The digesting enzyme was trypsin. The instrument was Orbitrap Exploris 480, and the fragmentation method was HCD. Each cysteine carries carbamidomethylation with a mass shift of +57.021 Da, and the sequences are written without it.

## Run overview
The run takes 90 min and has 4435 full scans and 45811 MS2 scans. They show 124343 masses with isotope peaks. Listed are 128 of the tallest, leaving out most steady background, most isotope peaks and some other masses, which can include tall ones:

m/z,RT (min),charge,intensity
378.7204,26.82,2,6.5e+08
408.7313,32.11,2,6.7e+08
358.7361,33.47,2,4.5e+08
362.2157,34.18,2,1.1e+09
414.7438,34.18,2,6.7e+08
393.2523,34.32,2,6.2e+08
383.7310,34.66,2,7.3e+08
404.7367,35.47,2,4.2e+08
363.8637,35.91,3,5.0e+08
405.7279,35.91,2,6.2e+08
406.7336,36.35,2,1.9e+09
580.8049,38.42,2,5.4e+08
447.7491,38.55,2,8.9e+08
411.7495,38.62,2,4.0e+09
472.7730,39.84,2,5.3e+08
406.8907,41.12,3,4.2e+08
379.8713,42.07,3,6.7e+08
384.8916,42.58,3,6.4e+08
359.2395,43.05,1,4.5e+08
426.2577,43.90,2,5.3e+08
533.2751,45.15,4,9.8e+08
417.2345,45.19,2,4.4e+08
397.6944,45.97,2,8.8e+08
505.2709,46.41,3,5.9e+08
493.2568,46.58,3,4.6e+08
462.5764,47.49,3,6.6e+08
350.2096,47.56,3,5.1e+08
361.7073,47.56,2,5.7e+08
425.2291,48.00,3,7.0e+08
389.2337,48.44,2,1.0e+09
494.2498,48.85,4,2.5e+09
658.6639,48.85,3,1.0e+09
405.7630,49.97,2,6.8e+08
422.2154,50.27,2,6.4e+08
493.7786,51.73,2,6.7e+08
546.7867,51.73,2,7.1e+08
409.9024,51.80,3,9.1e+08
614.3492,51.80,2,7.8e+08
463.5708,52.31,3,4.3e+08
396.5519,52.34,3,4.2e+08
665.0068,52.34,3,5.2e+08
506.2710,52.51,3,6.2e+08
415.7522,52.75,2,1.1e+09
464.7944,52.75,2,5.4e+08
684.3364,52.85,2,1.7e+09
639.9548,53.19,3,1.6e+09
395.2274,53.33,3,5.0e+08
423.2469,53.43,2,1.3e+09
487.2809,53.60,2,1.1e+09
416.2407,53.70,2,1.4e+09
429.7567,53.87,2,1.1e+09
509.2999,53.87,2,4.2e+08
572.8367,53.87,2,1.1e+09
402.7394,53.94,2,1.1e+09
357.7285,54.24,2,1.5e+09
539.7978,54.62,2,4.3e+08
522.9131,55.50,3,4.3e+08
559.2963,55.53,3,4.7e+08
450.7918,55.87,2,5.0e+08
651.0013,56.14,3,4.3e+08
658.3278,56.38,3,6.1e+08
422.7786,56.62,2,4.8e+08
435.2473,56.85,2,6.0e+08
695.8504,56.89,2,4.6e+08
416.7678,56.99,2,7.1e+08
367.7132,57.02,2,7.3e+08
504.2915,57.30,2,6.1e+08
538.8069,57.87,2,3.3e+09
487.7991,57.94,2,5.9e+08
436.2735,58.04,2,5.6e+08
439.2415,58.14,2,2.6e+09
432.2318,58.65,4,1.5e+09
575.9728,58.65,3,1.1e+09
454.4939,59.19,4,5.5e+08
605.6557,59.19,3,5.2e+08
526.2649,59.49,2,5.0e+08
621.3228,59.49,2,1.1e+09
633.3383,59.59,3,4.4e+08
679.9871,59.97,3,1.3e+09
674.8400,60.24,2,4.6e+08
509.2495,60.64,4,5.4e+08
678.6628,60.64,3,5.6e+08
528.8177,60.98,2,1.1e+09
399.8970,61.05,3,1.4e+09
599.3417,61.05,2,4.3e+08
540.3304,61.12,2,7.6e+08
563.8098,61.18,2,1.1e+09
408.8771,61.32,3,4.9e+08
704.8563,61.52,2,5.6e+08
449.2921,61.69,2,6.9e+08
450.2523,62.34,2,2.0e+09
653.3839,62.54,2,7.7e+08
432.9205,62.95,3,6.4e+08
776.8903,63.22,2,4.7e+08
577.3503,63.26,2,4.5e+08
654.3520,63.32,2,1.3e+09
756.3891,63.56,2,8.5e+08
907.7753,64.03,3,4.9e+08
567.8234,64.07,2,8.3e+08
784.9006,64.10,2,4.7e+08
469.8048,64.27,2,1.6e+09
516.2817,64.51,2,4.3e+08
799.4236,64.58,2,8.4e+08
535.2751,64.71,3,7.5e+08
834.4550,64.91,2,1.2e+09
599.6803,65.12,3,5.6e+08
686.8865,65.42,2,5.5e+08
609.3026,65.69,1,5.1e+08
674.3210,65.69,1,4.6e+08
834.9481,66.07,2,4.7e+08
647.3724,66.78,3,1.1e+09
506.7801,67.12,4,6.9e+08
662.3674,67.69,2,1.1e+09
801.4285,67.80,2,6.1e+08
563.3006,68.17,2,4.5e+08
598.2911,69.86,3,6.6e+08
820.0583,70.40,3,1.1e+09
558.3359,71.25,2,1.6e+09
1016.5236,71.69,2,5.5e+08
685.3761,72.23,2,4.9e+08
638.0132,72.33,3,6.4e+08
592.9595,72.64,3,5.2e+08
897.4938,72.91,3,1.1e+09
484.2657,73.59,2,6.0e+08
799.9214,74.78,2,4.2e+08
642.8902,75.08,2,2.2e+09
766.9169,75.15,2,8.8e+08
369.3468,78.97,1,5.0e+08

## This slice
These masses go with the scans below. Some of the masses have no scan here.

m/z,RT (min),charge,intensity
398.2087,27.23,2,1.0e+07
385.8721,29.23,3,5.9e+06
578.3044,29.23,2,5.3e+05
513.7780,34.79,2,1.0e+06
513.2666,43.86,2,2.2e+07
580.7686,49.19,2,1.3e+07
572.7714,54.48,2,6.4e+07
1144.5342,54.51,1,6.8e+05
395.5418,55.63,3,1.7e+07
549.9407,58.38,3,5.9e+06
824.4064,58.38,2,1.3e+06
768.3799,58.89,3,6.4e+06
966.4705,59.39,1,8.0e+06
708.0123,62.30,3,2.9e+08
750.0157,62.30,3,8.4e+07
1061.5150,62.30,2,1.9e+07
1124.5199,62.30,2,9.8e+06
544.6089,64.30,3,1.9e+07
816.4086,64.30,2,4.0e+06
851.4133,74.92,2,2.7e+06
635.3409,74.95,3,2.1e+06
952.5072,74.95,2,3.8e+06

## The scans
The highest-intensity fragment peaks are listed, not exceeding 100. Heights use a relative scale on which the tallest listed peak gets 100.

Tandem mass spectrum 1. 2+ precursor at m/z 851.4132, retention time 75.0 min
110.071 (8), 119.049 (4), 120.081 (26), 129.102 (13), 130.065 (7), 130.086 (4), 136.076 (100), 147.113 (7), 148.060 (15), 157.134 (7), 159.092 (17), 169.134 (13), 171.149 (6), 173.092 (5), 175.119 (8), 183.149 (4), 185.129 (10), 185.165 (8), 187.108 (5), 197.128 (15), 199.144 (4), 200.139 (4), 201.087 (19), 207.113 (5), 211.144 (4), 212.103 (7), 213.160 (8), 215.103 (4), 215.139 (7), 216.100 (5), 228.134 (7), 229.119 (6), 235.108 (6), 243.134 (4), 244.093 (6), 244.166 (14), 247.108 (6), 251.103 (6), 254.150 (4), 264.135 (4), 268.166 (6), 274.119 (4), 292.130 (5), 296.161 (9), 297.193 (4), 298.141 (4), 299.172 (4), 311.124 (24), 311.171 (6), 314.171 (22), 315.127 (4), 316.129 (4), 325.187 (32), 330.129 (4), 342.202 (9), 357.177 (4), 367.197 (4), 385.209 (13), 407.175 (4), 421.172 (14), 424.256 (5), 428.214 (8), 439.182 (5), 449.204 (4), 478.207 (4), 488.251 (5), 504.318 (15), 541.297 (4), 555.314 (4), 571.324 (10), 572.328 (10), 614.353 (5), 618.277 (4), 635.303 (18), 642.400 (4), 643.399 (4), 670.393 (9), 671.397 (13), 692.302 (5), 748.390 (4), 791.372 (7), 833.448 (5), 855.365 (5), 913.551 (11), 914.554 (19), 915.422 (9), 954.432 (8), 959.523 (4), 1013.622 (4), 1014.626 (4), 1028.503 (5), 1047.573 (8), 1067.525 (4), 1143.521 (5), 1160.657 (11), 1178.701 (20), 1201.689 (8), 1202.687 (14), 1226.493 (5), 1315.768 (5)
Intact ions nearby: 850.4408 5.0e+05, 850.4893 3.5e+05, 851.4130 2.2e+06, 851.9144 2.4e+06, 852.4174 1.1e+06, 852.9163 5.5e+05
Annotation:
148.060,y1+
311.124,y2+
439.182,y3+
635.303,y5+
748.390,y6+
199.144,b2+
314.171,b3+
791.372,b7+
954.432,b8+
1067.525,b9+
421.172,y3-H2O+
618.277,y5-NH3+
296.161,b3-H2O+
171.149,a2+
292.130,internal YAG
325.187,internal PVQ
407.175,internal GWY
449.204,internal VDYA
478.207,internal YAGW
488.251,internal PVQY
136.076,immonium Y
159.092,immonium W
Peptide candidates:
1) VVDYAGWYLPVQYE [probable, 95%]

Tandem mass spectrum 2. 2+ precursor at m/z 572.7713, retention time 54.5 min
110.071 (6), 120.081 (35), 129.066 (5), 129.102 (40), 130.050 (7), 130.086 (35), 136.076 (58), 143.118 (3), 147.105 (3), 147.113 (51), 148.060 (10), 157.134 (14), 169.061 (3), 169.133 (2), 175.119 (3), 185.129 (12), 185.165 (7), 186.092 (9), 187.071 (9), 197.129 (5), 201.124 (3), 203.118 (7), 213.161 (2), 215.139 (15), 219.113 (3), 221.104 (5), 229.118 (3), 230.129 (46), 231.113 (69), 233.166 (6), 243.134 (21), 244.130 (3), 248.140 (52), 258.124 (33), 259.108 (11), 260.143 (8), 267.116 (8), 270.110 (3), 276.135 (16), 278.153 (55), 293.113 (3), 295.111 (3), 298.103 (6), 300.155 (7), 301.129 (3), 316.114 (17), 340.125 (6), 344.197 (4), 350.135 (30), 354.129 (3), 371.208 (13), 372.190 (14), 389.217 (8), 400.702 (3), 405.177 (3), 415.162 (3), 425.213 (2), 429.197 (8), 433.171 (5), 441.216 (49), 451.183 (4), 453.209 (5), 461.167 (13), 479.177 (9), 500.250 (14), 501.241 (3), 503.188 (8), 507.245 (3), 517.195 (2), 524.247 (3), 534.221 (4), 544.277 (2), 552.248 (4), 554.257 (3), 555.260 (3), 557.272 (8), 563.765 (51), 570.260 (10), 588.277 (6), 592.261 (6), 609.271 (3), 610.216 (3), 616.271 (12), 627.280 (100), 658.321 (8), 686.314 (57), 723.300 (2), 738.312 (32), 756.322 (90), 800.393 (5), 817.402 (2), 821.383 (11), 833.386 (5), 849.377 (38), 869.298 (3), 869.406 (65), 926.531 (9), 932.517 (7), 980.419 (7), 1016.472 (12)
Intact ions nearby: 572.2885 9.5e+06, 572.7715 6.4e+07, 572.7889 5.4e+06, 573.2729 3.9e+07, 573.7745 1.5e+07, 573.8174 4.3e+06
Annotation:
147.113,y1+
278.153,y2+
441.216,y3+
570.260,y4+
627.280,y5+
756.322,y6+
869.406,y7+
1016.472,y8+
276.135,b2+
389.217,b3+
129.102,y1-H2O+
130.086,y1-NH3+
260.143,y2-H2O+
552.248,y4-H2O+
609.271,y5-H2O+
738.312,y6-H2O+
258.124,b2-H2O+
259.108,b2-NH3+
371.208,b3-H2O+
372.190,b3-NH3+
500.250,b4-H2O+
557.272,b5-H2O+
686.314,b6-H2O+
849.377,b7-H2O+
980.419,b8-H2O+
248.140,a2+
563.765,precursor-H2O++
169.061,internal EG-H2O
187.071,internal EG
215.139,internal LE-CO
243.134,internal LE
267.116,internal YM-CO
293.113,internal EY
295.111,internal YM
298.103,internal EGE-H2O
300.155,internal LEG
316.114,internal EGE
350.135,internal GEY
429.197,internal LEGE
479.177,internal EGEY
120.081,immonium F
136.076,immonium Y
Peptide candidates:
1) QFLEGEYMK [confident, 99%]

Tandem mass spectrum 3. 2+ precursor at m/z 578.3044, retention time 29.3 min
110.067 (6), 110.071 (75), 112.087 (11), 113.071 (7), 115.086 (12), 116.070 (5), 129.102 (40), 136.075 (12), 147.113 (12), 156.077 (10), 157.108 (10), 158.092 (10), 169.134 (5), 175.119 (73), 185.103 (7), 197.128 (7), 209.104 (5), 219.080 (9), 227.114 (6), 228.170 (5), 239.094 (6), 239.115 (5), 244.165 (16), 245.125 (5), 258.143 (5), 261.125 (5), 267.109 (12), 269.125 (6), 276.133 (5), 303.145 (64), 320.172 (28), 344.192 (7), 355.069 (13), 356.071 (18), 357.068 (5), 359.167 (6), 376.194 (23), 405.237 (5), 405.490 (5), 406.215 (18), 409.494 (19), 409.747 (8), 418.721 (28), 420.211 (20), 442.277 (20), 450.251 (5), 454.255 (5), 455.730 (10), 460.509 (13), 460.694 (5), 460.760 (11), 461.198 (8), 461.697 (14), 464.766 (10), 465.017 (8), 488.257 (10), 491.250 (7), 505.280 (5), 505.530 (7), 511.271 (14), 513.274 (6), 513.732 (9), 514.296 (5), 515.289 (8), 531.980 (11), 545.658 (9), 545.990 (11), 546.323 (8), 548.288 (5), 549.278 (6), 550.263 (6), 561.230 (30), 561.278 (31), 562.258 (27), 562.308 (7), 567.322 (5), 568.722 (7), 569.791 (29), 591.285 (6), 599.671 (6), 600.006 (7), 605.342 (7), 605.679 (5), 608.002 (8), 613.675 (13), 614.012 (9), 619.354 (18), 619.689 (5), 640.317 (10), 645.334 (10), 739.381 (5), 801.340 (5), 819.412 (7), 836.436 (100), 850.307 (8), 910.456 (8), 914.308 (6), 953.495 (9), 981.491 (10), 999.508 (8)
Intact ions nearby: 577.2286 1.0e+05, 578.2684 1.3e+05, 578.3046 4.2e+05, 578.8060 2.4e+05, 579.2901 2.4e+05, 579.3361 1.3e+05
Annotation:
175.119,y1+
454.255,y4+
511.271,y5+
640.317,y6+
739.381,y7+
836.436,y8+
418.721,y8++
320.172,b2+
645.334,b5+
420.211,b7++
910.456,b8+
455.730,b8++
981.491,b9+
491.250,b9++
157.108,y1-H2O+
158.092,y1-NH3+
819.412,y8-NH3+
488.257,y9-NH3++
303.145,b2-NH3+
953.495,a9+
569.791,precursor-NH3++
169.134,internal PV-CO
197.128,internal PV
209.104,internal HA
591.285,internal PVEGHA
110.071,immonium H
112.087,immonium R-NH3
136.075,immonium Y
Peptide candidates:
1) YRPVEGHAAR [confident, 99%]

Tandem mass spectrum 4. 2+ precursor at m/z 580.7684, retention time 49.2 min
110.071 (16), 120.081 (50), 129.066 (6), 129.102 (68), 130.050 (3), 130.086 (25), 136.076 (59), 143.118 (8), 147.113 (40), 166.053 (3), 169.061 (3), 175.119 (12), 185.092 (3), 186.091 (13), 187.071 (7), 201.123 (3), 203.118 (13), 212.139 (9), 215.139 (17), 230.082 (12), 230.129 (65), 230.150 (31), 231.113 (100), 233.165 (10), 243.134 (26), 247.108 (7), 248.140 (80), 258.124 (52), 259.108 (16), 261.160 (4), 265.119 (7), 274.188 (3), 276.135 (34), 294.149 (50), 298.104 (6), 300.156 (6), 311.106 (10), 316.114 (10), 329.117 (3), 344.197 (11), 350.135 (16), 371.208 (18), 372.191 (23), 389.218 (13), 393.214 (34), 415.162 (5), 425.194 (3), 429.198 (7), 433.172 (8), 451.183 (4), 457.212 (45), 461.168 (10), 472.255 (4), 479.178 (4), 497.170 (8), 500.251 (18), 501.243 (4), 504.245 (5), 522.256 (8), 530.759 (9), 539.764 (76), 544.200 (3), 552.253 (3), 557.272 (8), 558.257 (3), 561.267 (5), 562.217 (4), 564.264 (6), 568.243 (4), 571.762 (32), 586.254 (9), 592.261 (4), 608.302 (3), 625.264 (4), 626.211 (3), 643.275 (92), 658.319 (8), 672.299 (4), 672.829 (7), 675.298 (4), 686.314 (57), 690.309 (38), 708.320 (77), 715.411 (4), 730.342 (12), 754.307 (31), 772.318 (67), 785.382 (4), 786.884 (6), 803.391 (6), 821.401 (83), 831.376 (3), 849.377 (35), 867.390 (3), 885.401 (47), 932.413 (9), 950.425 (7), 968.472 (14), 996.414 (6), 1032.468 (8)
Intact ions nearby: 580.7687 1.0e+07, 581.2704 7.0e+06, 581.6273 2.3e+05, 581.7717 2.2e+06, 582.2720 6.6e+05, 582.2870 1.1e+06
Compared with scan 2, this peptide measures about 15.99 Da heavier. Shared peaks include that scan's b2+, b3+ and y1+. Moved by the same mass: that scan's y2+ to 294.149, y3+ to 457.212, y4+ to 586.254, y5+ to 643.275, y6+ to 772.318.
Annotation:
147.113,y1+
294.149,y2+
457.212,y3+
586.254,y4+
643.275,y5+
772.318,y6+
885.401,y7+
1032.468,y8+
276.135,b2+
389.218,b3+
867.390,b7+
129.102,y1-H2O+
130.086,y1-NH3+
230.150,y2-CH4SO+
393.214,y3-CH4SO+
522.256,y4-CH4SO+
568.243,y4-H2O+
625.264,y5-H2O+
708.320,y6-CH4SO+
754.307,y6-H2O+
821.401,y7-CH4SO+
968.472,y8-CH4SO+
258.124,b2-H2O+
259.108,b2-NH3+
371.208,b3-H2O+
372.191,b3-NH3+
500.251,b4-H2O+
557.272,b5-H2O+
558.257,b5-NH3+
686.314,b6-H2O+
849.377,b7-H2O+
950.425,b8-CH4SO+
996.414,b8-H2O+
248.140,a2+
571.762,precursor-H2O++
169.061,internal EG-H2O
187.071,internal EG
215.139,internal LE-CO
233.165,internal FL-CO
243.134,internal LE
261.160,internal FL
298.104,internal EGE-H2O
300.156,internal LEG
311.106,internal YM[Oxidation]
316.114,internal EGE
350.135,internal GEY
429.198,internal LEGE
479.178,internal EGEY
497.170,internal GEYM[Oxidation]
120.081,immonium F
136.076,immonium Y
Peptide candidates:
1) QFLEGEYM[Oxidation]K [confident, 99%]

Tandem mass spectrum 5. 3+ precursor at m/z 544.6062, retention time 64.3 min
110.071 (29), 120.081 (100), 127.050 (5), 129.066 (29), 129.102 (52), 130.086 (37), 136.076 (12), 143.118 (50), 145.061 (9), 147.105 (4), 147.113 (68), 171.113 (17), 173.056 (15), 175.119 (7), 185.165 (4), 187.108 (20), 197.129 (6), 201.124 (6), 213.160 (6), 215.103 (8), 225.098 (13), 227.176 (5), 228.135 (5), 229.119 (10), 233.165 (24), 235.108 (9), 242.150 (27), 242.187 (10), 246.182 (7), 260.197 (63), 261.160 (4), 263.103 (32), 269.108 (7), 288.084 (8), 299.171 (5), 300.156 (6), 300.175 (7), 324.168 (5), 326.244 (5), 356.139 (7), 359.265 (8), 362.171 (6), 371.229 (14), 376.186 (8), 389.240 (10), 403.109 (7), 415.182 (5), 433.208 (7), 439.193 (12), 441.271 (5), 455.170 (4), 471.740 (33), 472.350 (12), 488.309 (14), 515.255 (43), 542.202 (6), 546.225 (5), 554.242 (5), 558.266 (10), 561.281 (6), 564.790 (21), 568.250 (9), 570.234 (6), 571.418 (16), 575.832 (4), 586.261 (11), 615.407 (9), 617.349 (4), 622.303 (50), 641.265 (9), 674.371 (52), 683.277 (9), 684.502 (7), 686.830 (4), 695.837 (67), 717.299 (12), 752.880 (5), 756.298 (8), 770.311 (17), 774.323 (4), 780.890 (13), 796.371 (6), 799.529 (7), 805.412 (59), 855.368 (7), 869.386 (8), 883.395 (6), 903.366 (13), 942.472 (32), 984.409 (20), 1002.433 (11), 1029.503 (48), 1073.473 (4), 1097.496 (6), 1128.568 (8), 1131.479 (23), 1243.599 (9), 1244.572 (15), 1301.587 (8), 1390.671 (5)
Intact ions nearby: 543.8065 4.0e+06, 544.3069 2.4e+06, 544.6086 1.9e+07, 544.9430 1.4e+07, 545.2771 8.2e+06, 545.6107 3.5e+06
Annotation:
147.113,y1+
260.197,y2+
389.240,y3+
488.309,y4+
617.349,y5+
674.371,y6+
805.412,y7+
942.472,y8+
471.740,y8++
1029.503,y9+
515.255,y9++
1128.568,y10+
564.790,y10++
1390.671,y12+
695.837,y12++
780.890,y14++
129.066,b2+
242.150,b3+
129.102,y1-H2O+
130.086,y1-NH3+
242.187,y2-H2O+
371.229,y3-H2O+
300.175,y5-H2O++
686.830,y12-H2O++
143.118,internal GL-CO
171.113,internal GL
187.108,internal VS
201.124,internal EV-CO
215.103,internal DV
225.098,internal SH
229.119,internal EV
233.165,internal LF-CO
235.108,internal FD-CO
261.160,internal LF
263.103,internal FD
269.108,internal HM
324.168,internal VSH
356.139,internal SHM
362.171,internal FDV
376.186,internal LFD
415.182,internal GEVE
433.208,internal GLFD
439.193,internal DVSH
455.170,internal HMGE
110.071,immonium H
120.081,immonium F
Peptide candidates:
1) AGLFDVSHMGEVELK [confident, 99%]
Likely co-fragmented peptide: DGDDLVILVK, 2+, precursor 543.81. Ions: b2+ 173.056, y2+ 246.182, b3+ 288.084, y3+ 359.265, b4+ 403.109, y4+ 472.350, y5+ 571.418, y6+ 684.502, y7+ 799.529

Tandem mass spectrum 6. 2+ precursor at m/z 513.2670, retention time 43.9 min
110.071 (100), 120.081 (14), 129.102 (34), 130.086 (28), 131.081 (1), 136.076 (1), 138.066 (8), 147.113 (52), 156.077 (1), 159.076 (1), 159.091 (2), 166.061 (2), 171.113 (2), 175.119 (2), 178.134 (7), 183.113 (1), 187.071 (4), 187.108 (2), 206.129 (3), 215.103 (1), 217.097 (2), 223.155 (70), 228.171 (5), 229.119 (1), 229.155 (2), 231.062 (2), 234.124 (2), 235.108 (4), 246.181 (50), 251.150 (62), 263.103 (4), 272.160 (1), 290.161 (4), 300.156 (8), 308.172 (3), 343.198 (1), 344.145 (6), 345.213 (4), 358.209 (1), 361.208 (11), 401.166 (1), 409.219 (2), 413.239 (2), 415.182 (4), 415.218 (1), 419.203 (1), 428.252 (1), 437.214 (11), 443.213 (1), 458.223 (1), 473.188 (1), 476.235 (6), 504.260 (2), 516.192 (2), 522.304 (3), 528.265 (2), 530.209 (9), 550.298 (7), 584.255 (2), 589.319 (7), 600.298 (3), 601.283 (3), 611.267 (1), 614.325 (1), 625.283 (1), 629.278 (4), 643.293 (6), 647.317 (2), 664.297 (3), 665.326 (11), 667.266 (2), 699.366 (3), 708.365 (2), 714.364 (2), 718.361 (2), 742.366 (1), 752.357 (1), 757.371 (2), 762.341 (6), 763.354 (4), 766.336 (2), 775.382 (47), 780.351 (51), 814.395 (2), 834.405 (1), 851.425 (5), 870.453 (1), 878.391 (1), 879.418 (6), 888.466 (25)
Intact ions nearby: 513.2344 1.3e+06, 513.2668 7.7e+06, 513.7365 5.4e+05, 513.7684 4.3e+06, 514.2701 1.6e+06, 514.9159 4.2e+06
Annotation:
147.113,y1+
246.181,y2+
361.208,y3+
476.235,y4+
589.319,y5+
718.361,y6+
775.382,y7+
888.466,y8+
251.150,b2+
308.172,b3+
437.214,b4+
550.298,b5+
665.326,b6+
780.351,b7+
879.418,b8+
129.102,y1-H2O+
130.086,y1-NH3+
228.171,y2-H2O+
229.155,y2-NH3+
343.198,y3-H2O+
458.223,y4-H2O+
757.371,y7-H2O+
870.453,y8-H2O+
290.161,b3-H2O+
419.203,b4-H2O+
647.317,b6-H2O+
762.341,b7-H2O+
223.155,a2+
409.219,a4+
522.304,a5+
752.357,a7+
851.425,a8+
504.260,precursor-H2O++
159.076,internal GE-CO
171.113,internal LG
187.071,internal GE
187.108,internal DV-CO
215.103,internal DV
229.119,internal LD
231.062,internal DD
300.156,internal LGE
344.145,internal LDD
413.239,internal LGEL
415.182,internal GELD
443.213,internal LDDV
473.188,internal ELDD
110.071,immonium H
Peptide candidates:
1) HLGELDDVK [confident, 99%]

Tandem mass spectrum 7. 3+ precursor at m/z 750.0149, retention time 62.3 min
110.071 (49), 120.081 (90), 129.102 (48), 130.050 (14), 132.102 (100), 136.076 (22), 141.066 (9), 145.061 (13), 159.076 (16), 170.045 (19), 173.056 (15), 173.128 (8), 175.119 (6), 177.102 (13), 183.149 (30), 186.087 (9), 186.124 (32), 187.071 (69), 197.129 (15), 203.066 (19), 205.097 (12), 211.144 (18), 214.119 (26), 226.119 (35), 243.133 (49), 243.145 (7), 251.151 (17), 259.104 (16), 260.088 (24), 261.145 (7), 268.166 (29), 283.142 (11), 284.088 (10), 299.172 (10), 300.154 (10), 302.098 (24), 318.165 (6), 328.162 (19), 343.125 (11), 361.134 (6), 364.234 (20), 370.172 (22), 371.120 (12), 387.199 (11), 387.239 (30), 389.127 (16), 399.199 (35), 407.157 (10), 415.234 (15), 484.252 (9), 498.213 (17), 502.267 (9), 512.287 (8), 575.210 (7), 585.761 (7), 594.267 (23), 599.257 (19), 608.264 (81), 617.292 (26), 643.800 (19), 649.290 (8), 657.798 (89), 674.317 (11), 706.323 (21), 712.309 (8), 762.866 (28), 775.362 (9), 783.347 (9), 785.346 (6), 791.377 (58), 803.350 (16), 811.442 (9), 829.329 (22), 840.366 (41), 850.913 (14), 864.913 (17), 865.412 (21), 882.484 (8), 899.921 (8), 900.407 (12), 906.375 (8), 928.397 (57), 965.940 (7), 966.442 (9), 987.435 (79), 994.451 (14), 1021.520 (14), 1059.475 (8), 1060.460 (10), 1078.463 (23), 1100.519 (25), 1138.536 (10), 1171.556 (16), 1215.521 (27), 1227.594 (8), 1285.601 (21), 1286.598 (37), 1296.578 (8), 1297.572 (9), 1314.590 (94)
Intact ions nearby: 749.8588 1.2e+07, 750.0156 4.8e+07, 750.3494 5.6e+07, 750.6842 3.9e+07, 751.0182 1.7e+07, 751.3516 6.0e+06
Annotation:
132.102,y1+
261.145,y2+
318.165,y3+
145.061,b2+
259.104,b3+
387.199,b4+
484.252,b5+
906.375,b8+
1078.463,b10+
1215.521,b11+
608.264,b11++
1314.590,b12+
657.798,b12++
706.323,b13++
762.866,b14++
791.377,b15++
864.913,b16++
965.940,b18++
994.451,b19++
243.133,y2-H2O+
300.154,y3-H2O+
370.172,b4-NH3+
1060.460,b10-H2O+
599.257,b11-H2O++
1296.578,b12-H2O+
1297.572,b12-NH3+
899.921,b17-NH3++
1286.598,a12+
159.076,internal DA-CO
173.056,internal DG
177.102,internal GF-CO
183.149,internal PI-CO
187.071,internal DA
197.129,internal VP
203.066,internal SD
205.097,internal GF
211.144,internal PI
243.145,internal NK
260.088,internal SDG
268.166,internal PIG
284.088,internal DGE-H2O
302.098,internal DGE
407.157,internal GFSD
415.234,internal PIGF
502.267,internal PIGFS
617.292,internal PIGFSD
110.071,immonium H
120.081,immonium F
865.412,b16++ iso1
966.442,b18++ iso1
Peptide candidates:
1) SGNKPFCDATHVPIGFSDGEL [confident, 99%]
Likely co-fragmented peptide: NVNAIFGAVDYCR, 2+, precursor 749.86. Ions: y1+ 175.119, b2+ 214.119, b3+ 328.162, b4+ 399.199, y3+ 498.213, b5+ 512.287, y5+ 712.309, y6+ 783.347, y7+ 840.366, y8+ 987.435, y9+ 1100.519, y10+ 1171.556, y11+ 1285.601

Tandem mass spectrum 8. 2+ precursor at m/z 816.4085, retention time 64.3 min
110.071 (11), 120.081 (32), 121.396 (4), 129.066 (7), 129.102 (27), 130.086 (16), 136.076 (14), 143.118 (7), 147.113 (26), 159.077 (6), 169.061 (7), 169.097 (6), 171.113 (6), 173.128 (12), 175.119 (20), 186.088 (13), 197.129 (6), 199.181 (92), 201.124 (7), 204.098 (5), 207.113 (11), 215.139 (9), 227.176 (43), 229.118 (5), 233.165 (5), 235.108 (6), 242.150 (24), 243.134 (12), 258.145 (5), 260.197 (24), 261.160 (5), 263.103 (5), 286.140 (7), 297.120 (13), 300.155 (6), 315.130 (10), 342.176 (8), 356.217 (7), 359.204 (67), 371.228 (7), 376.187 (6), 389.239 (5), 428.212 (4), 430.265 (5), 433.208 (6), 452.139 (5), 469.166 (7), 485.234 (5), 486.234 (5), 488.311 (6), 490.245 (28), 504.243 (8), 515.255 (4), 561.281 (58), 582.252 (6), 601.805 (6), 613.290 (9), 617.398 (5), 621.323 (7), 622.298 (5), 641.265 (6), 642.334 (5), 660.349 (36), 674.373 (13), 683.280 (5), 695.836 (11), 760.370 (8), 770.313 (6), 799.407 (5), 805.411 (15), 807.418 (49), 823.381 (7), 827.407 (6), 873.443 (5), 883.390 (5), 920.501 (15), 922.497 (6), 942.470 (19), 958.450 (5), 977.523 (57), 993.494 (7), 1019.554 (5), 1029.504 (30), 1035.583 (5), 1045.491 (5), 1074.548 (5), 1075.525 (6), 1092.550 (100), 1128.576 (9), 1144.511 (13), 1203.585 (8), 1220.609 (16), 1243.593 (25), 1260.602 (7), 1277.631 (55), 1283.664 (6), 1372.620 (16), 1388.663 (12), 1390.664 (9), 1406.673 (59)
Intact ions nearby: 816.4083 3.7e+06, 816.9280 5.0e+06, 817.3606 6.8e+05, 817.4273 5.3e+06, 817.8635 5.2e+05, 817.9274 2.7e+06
Same neutral mass as scan 5, in a different charge state and at about the same time. The peaks in common include scan 5's y6+, y7+, y8+, y9+, y9++, y10+, y12+ and y12++.
Annotation:
147.113,y1+
260.197,y2+
389.239,y3+
488.311,y4+
674.373,y6+
805.411,y7+
942.470,y8+
1029.504,y9+
515.255,y9++
1128.576,y10+
1390.664,y12+
695.836,y12++
129.066,b2+
242.150,b3+
504.243,b5+
827.407,b8+
958.450,b9+
1144.511,b11+
622.298,b12++
1372.620,b13+
129.102,y1-H2O+
130.086,y1-NH3+
371.228,y3-H2O+
486.234,b5-H2O+
613.290,b12-H2O++
799.407,a8+
286.140,internal GEV
376.187,internal LFD
433.208,internal GLFD
110.071,immonium H
120.081,immonium F
Peptide candidates:
1) AGLFDVSHMGEVELK [confident, 99%]

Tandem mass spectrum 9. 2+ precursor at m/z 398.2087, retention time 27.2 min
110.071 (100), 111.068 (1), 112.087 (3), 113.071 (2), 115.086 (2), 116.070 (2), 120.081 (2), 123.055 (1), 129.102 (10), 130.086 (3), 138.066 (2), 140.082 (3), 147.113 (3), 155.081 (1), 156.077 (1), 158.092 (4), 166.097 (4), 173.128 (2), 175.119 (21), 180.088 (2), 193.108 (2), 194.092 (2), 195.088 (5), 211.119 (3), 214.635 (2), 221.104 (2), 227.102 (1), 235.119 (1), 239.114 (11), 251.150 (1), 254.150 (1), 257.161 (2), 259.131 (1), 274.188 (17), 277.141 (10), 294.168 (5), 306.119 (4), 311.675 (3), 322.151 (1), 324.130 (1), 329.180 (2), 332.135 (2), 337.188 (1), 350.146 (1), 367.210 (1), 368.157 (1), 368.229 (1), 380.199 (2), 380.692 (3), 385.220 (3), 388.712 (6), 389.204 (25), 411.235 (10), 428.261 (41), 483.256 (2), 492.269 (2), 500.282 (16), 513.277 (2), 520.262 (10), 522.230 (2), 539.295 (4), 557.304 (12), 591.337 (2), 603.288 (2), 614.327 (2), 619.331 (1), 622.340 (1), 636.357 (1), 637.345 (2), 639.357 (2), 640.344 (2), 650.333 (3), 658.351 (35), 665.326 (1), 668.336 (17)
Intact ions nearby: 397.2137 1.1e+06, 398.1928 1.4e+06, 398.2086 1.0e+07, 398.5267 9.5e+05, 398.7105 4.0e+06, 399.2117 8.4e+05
Annotation:
175.119,y1+
274.188,y2+
428.261,y4+
214.635,y4++
557.304,y5+
658.351,y6+
239.114,b2+
368.157,b3+
522.230,b5+
158.092,y1-NH3+
257.161,y2-NH3+
411.235,y4-NH3+
539.295,y5-H2O+
640.344,y6-H2O+
221.104,b2-H2O+
350.146,b3-H2O+
603.288,b6-H2O+
211.119,a2+
389.204,precursor-H2O++
155.081,internal PG
227.102,internal EP
254.150,internal PGV
110.071,immonium H
112.087,immonium R-NH3
Peptide candidates:
1) HTEPGVR [confident, 98%]

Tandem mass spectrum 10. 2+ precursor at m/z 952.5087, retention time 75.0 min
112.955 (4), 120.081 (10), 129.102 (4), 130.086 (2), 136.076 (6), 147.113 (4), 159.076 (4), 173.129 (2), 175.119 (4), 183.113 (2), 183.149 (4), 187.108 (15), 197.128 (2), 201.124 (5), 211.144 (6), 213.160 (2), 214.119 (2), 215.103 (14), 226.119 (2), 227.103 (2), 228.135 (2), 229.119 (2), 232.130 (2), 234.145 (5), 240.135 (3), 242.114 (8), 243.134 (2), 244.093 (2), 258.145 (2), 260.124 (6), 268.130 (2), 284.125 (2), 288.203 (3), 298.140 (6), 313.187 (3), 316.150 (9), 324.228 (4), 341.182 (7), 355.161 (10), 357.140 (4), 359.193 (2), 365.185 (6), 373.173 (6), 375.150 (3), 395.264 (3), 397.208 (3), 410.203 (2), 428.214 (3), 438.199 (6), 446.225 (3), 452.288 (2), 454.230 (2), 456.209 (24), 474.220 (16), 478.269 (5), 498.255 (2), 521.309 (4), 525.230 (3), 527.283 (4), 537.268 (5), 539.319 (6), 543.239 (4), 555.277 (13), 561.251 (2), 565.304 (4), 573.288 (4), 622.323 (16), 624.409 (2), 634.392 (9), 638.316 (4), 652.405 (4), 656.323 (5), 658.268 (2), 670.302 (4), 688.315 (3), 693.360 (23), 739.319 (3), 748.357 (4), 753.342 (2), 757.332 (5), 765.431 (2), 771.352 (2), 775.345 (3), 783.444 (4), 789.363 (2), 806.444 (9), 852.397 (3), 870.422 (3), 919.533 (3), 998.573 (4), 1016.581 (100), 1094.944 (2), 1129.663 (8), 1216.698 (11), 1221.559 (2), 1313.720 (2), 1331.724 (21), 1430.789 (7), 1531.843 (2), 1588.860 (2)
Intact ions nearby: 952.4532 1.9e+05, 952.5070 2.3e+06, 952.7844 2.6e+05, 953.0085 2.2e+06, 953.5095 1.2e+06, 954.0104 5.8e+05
Annotation:
147.113,y1+
234.145,y2+
365.185,y3+
478.269,y4+
565.304,y5+
622.323,y6+
693.360,y7+
806.444,y8+
919.533,y9+
1016.581,y10+
1129.663,y11+
1216.698,y12+
1331.724,y13+
1430.789,y14+
1531.843,y15+
1588.860,y16+
215.103,b2+
316.150,b3+
373.173,b4+
474.220,b5+
573.288,b6+
688.315,b7+
775.345,b8+
129.102,y1-H2O+
130.086,y1-NH3+
998.573,y10-H2O+
1313.720,y13-H2O+
298.140,b3-H2O+
355.161,b4-H2O+
456.209,b5-H2O+
555.277,b6-H2O+
670.302,b7-H2O+
757.332,b8-H2O+
870.422,b9-H2O+
187.108,a2+
446.225,a5+
159.076,internal TG
173.129,internal VT-CO
183.113,internal VT-H2O
183.149,internal IP-CO
201.124,internal VT
211.144,internal IP
240.135,internal VTG-H2O
242.114,internal TGT-H2O
258.145,internal VTG
260.124,internal TGT
324.228,internal IPL
359.193,internal VTGT
395.264,internal PLIA
452.288,internal PLIAG
539.319,internal PLIAGS
Peptide candidates:
1) DVTGTVDSIPLIAGSIMSK [confident, 99%]

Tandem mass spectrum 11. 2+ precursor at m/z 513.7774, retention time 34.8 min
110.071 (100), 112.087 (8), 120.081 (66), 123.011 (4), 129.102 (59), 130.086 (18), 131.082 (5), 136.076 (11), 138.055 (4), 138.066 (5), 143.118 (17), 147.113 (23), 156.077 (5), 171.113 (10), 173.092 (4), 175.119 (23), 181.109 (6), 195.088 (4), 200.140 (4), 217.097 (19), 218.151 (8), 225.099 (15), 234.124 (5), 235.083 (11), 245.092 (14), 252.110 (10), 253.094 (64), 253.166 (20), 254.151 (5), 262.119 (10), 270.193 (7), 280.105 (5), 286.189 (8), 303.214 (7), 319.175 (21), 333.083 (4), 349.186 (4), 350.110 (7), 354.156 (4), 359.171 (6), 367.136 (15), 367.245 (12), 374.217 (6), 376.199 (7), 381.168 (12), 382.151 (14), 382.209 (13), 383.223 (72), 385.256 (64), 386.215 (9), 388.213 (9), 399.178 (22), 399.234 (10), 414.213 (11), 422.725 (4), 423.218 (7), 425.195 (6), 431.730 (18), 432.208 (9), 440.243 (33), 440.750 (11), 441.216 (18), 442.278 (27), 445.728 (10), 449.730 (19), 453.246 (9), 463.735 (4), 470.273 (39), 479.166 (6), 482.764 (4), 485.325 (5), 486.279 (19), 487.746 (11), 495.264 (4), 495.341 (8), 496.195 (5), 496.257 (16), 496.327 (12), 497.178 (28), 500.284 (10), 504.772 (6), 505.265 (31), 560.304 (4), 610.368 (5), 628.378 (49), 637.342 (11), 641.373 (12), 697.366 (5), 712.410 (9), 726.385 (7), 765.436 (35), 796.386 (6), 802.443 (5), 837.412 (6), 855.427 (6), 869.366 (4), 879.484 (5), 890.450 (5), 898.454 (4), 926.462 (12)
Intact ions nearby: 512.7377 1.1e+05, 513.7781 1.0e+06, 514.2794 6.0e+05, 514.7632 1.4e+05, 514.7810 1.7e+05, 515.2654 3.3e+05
Annotation:
147.113,y1+
303.214,y2+
628.378,y5+
765.436,y6+
383.223,y6++
879.484,y7+
440.243,y7++
262.119,b2+
399.178,b3+
129.102,y1-H2O+
130.086,y1-NH3+
286.189,y2-NH3+
495.341,y4-H2O+
496.327,y4-NH3+
610.368,y5-H2O+
374.217,y6-H2O++
431.730,y7-NH3++
245.092,b2-NH3+
381.168,b3-H2O+
382.151,b3-NH3+
496.195,b4-H2O+
497.178,b4-NH3+
432.208,b7-NH3++
234.124,a2+
504.772,precursor-H2O++
505.265,precursor-NH3++
225.099,internal HD-CO
252.110,internal NH
253.094,internal HD
270.193,internal LR
367.136,internal NHD
367.245,internal PLR
110.071,immonium H
112.087,immonium R-NH3
120.081,immonium F
Peptide candidates:
1) FNHDPLRK [confident, 98%]

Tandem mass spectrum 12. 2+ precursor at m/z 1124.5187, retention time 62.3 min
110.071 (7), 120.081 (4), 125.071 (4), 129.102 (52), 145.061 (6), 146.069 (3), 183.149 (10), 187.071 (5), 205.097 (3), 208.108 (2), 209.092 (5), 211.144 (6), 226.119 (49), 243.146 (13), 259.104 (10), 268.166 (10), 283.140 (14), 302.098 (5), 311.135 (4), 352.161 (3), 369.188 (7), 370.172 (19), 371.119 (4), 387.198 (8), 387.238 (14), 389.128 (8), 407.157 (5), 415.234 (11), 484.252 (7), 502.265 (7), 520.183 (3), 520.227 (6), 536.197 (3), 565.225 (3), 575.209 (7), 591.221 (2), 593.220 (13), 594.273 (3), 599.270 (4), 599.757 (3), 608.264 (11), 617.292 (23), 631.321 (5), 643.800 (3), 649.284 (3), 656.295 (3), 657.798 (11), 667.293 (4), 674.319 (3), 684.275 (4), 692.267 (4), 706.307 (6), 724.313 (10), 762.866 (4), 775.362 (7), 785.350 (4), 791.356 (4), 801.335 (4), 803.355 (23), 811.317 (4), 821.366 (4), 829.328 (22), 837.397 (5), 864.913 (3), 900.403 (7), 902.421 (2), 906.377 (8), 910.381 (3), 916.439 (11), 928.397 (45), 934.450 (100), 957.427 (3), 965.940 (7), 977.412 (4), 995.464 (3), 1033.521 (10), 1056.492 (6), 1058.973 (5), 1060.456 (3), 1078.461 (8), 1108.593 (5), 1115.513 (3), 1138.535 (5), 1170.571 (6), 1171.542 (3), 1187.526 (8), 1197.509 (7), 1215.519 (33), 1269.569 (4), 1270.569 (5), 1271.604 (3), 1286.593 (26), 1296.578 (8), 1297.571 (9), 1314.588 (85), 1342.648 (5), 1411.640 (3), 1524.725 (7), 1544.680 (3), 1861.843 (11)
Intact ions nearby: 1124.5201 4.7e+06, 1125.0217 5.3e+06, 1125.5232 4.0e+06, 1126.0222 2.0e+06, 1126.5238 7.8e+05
The same neutral mass as scan 7, in a different charge state and at about the same time. Shared peaks include that scan's b10+, b11+, b11++, b12+, b12++, b14++, b16++ and b18++.
Annotation:
520.227,y5+
667.293,y6+
724.313,y7+
837.397,y8+
934.450,y9+
1033.521,y10+
1170.571,y11+
1861.843,y17+
995.464,y18++
145.061,b2+
259.104,b3+
387.198,b4+
484.252,b5+
631.321,b6+
791.356,b7+
906.377,b8+
977.412,b9+
1078.461,b10+
1215.519,b11+
608.264,b11++
1314.588,b12+
657.798,b12++
1411.640,b13+
1524.725,b14+
762.866,b14++
864.913,b16++
965.940,b18++
1058.973,b20++
649.284,y6-H2O+
706.307,y7-H2O+
916.439,y9-H2O+
369.188,b4-H2O+
370.172,b4-NH3+
1060.456,b10-H2O+
1197.509,b11-H2O+
1296.578,b12-H2O+
1297.571,b12-NH3+
957.427,b18-NH3++
1187.526,a11+
1286.593,a12+
1115.513,precursor-H2O++
183.149,internal PI-CO
187.071,internal DA
205.097,internal GF
211.144,internal PI
243.146,internal NK
268.166,internal PIG
302.098,internal DGE
389.128,internal SDGE
407.157,internal GFSD
415.234,internal PIGF
502.265,internal PIGFS
520.183,internal PFCD
591.221,internal PFCDA
617.292,internal PIGFSD
692.267,internal PFCDAT
110.071,immonium H
120.081,immonium F
Peptide candidates:
1) SGNKPFCDATHVPIGFSDGEL [confident, 99%]

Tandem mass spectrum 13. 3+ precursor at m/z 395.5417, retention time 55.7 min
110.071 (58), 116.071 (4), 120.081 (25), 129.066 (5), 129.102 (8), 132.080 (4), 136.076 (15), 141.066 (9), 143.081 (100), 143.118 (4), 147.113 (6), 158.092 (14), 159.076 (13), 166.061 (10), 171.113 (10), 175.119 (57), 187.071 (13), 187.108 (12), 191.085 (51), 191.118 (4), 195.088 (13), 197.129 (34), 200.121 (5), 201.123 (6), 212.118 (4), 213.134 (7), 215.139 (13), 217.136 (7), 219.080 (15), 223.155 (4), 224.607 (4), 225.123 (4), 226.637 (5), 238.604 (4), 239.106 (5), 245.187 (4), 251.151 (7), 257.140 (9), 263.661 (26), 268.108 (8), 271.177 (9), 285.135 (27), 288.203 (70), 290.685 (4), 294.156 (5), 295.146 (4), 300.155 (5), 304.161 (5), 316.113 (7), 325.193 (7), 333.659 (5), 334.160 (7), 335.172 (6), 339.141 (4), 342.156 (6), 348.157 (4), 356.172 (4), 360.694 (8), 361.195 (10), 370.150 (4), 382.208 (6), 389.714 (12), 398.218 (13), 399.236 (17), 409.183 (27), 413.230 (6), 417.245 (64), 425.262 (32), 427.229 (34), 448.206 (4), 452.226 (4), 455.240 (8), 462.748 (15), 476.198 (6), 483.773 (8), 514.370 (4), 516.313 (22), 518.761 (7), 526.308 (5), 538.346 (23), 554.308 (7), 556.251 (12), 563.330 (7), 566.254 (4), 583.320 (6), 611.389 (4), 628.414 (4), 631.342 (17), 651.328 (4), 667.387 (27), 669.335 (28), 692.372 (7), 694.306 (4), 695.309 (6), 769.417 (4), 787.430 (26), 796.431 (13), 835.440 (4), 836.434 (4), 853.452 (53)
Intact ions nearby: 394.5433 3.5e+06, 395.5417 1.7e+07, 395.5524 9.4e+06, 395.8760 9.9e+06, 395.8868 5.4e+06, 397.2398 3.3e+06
Annotation:
175.119,y1+
288.203,y2+
425.262,y3+
213.134,y3++
538.346,y4+
667.387,y5+
796.431,y6+
853.452,y7+
427.229,y7++
483.773,y8++
219.080,b2+
158.092,y1-NH3+
271.177,y2-NH3+
325.193,y5-H2O++
389.714,y6-H2O++
835.440,y7-H2O+
836.434,y7-NH3+
191.085,a2+
300.155,internal LGE
316.113,internal GEE
110.071,immonium H
Peptide candidates:
1) SMLGEELHLR [confident, 99%]
Likely co-fragmented peptide: LFHGVDVELR, 3+, precursor 395.55. Ions: b3+ 398.218, y3+ 417.245, b4+ 455.240, y4+ 516.313, b5+ 554.308, y5+ 631.342, b6+ 669.335, y7+ 787.430

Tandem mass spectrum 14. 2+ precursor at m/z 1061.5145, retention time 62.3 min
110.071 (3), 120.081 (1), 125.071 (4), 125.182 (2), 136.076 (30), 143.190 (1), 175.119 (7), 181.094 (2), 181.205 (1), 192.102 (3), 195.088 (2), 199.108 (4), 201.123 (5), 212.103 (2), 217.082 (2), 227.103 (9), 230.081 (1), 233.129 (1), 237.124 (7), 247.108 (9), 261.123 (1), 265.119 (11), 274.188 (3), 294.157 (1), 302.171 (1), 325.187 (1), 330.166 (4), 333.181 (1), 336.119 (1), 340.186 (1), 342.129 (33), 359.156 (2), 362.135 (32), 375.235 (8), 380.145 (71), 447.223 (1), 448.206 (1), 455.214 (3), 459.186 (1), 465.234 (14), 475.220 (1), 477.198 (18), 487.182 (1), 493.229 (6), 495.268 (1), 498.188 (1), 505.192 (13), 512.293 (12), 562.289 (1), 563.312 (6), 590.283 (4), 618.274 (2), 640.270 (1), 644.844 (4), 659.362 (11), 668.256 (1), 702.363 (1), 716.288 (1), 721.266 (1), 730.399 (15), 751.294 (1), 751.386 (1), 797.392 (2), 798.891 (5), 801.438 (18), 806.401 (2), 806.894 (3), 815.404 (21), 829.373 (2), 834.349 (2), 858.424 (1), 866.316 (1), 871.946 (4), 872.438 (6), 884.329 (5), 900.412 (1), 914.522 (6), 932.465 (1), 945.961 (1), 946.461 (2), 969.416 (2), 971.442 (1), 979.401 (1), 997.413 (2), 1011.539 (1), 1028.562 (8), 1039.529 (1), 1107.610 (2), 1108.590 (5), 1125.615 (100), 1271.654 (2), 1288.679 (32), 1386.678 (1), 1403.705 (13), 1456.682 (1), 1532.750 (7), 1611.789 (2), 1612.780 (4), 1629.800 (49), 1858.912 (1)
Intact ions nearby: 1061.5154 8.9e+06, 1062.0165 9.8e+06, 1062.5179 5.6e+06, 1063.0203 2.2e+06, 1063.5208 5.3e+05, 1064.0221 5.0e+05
Annotation:
175.119,y1+
274.188,y2+
375.235,y3+
512.293,y4+
659.362,y5+
730.399,y6+
801.438,y7+
914.522,y8+
1028.562,y9+
1125.615,y10+
563.312,y10++
1288.679,y11+
644.844,y11++
1403.705,y12+
702.363,y12++
1532.750,y13+
1629.800,y14+
815.404,y14++
871.946,y15++
265.119,b2+
380.145,b3+
493.229,b4+
590.283,b5+
834.349,b7+
997.413,b8+
495.268,y4-NH3+
1011.539,y9-NH3+
1107.610,y10-H2O+
1108.590,y10-NH3+
1271.654,y11-NH3+
1386.678,y12-NH3+
1611.789,y14-H2O+
1612.780,y14-NH3+
806.401,y14-H2O++
806.894,y14-NH3++
247.108,b2-H2O+
362.135,b3-H2O+
475.220,b4-H2O+
979.401,b8-H2O+
237.124,a2+
465.234,a4+
562.289,a5+
969.416,a8+
199.108,internal PE-CO
201.123,internal TV
212.103,internal PN
217.082,internal TD
227.103,internal PE
233.129,internal YP-CO
261.123,internal YP
325.187,internal PNL
330.166,internal TDL
340.186,internal LPE
342.129,internal PED
455.214,internal DLPE
505.192,internal PEDY
716.288,internal PEDYPN
110.071,immonium H
120.081,immonium F
136.076,immonium Y
Peptide candidates:
1) YTDLPEDYPNLAAFHTVR [confident, 99%]

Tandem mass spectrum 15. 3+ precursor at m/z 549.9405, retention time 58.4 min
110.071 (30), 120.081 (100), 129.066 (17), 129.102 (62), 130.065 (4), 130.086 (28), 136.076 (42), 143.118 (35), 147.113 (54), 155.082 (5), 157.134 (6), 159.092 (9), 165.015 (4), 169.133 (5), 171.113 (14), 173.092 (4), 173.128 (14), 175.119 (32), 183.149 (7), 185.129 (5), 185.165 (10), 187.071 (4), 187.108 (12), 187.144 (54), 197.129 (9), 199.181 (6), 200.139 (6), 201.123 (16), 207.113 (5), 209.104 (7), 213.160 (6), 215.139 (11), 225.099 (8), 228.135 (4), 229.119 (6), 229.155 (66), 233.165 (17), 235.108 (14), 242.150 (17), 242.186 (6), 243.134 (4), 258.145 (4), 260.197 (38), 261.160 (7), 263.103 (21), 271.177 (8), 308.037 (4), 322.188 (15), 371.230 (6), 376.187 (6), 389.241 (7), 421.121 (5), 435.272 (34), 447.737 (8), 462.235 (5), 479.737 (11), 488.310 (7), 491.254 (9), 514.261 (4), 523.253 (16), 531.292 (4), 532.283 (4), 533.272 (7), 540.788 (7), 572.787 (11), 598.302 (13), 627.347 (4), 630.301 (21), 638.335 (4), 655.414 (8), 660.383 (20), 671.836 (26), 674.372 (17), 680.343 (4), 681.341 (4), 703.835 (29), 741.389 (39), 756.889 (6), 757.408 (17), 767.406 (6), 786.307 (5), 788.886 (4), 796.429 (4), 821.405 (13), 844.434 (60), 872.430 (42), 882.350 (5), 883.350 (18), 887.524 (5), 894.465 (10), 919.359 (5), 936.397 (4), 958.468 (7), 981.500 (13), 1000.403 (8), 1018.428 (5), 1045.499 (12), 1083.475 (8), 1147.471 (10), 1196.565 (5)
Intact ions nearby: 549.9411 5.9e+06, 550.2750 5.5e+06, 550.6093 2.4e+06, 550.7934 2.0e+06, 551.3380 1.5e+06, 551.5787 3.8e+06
Relative to scan 8, this peptide measures about 16.00 Da heavier. Shared peaks include that scan's b2+, b3+, y1+, y2+, y3+, y4+ and y6+. Shifted by that mass, divided by the ion's charge: scan 8's y7+ to 821.405, y8+ to 958.468, y9+ to 1045.499, y9++ to 523.253, y12++ to 703.835.
Annotation:
147.113,y1+
260.197,y2+
389.241,y3+
488.310,y4+
674.372,y6+
821.405,y7+
958.468,y8+
479.737,y8++
1045.499,y9+
523.253,y9++
572.787,y10++
703.835,y12++
788.886,y14++
129.066,b2+
242.150,b3+
129.102,y1-H2O+
130.086,y1-NH3+
242.186,y2-H2O+
371.230,y3-H2O+
757.408,y7-CH4SO+
894.465,y8-CH4SO+
447.737,y8-CH4SO++
981.500,y9-CH4SO+
491.254,y9-CH4SO++
540.788,y10-CH4SO++
671.836,y12-CH4SO++
756.889,y14-CH4SO++
376.187,internal LFD
110.071,immonium H
120.081,immonium F
Peptide candidates:
1) AGLFDVSHM[Oxidation]GEVELK [confident, 99%]

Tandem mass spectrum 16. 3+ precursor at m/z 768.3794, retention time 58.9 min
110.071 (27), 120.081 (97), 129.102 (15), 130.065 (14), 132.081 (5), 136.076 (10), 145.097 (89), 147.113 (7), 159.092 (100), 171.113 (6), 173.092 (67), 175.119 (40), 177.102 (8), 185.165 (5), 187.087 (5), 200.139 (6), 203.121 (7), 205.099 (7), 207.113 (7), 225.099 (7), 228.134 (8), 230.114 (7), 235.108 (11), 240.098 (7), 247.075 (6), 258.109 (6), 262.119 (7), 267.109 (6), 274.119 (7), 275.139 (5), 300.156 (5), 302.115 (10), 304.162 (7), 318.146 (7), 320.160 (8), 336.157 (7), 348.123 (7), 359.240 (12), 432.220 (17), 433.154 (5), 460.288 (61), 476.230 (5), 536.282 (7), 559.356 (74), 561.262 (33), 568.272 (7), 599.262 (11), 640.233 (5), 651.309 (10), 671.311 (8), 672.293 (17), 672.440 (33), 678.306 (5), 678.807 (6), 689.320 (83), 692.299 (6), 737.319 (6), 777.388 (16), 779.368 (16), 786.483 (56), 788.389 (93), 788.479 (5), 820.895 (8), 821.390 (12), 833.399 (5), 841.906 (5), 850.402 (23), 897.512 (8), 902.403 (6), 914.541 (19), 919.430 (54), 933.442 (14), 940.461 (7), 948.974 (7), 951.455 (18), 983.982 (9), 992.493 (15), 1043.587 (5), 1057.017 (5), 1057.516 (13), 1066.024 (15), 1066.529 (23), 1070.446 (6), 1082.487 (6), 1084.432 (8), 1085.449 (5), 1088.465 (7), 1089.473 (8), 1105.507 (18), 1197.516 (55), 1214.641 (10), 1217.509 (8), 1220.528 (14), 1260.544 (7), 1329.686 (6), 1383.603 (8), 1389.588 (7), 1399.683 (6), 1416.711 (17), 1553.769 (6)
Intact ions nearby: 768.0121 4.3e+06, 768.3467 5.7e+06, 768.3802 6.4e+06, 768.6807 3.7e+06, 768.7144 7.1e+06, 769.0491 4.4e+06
Annotation:
175.119,y1+
359.240,y3+
460.288,y4+
559.356,y5+
672.440,y6+
786.483,y7+
914.541,y8+
1043.587,y9+
1214.641,y11+
1329.686,y12+
1416.711,y13+
1553.769,y14+
777.388,y14++
841.906,y15++
948.974,y17++
992.493,y18++
1066.024,y19++
173.092,b2+
320.160,b3+
1260.544,b12+
1389.588,b13+
897.512,y8-NH3+
1399.683,y13-NH3+
833.399,y15-NH3++
940.461,y17-NH3++
983.982,y18-NH3++
1057.017,y19-H2O++
1057.516,y19-NH3++
145.097,a2+
200.139,internal NL-CO
207.113,internal FS-CO
225.099,internal HS
228.134,internal NL
230.114,internal EQ-CO
235.108,internal FS
240.098,internal EQ-H2O
258.109,internal EQ
267.109,internal EH
318.146,internal FST-H2O
336.157,internal FST
110.071,immonium H
120.081,immonium F
1066.529,y19++ iso1
Peptide candidates:
1) TAFSTIEHSDGNEQNLVTALR [confident, 99%]
Likely co-fragmented peptide: IGEVHDGAATMDWMVQEQER, 3+, precursor 768.01. Ions: b2+ 171.113, b3+ 300.156, y2+ 304.162, y3+ 432.220, b5+ 536.282, y4+ 561.262, b6+ 651.309, y5+ 689.320, b8+ 779.368, y6+ 788.389, b9+ 850.402, y7+ 919.430, b10+ 951.455, b11+ 1082.487, y8+ 1105.507, b12+ 1197.516, y9+ 1220.528, b13+ 1383.603

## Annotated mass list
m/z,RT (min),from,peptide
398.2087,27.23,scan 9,HTEPGVR
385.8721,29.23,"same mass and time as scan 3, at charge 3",YRPVEGHAAR
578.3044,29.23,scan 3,YRPVEGHAAR
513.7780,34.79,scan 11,FNHDPLRK
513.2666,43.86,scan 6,HLGELDDVK
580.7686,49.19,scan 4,QFLEGEYM[Oxidation]K
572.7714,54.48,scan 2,QFLEGEYMK
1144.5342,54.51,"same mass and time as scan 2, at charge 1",QFLEGEYMK
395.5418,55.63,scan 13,SMLGEELHLR
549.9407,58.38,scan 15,AGLFDVSHM[Oxidation]GEVELK
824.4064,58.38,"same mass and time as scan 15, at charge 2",AGLFDVSHM[Oxidation]GEVELK
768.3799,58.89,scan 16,TAFSTIEHSDGNEQNLVTALR
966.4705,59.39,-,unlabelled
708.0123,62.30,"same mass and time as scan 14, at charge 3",YTDLPEDYPNLAAFHTVR
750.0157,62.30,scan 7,SGNKPFCDATHVPIGFSDGEL
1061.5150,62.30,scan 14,YTDLPEDYPNLAAFHTVR
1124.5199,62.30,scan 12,SGNKPFCDATHVPIGFSDGEL
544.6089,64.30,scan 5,AGLFDVSHMGEVELK
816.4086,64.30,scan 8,AGLFDVSHMGEVELK
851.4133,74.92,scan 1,VVDYAGWYLPVQYE
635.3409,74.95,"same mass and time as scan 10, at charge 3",DVTGTVDSIPLIAGSIMSK
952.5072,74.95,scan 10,DVTGTVDSIPLIAGSIMSK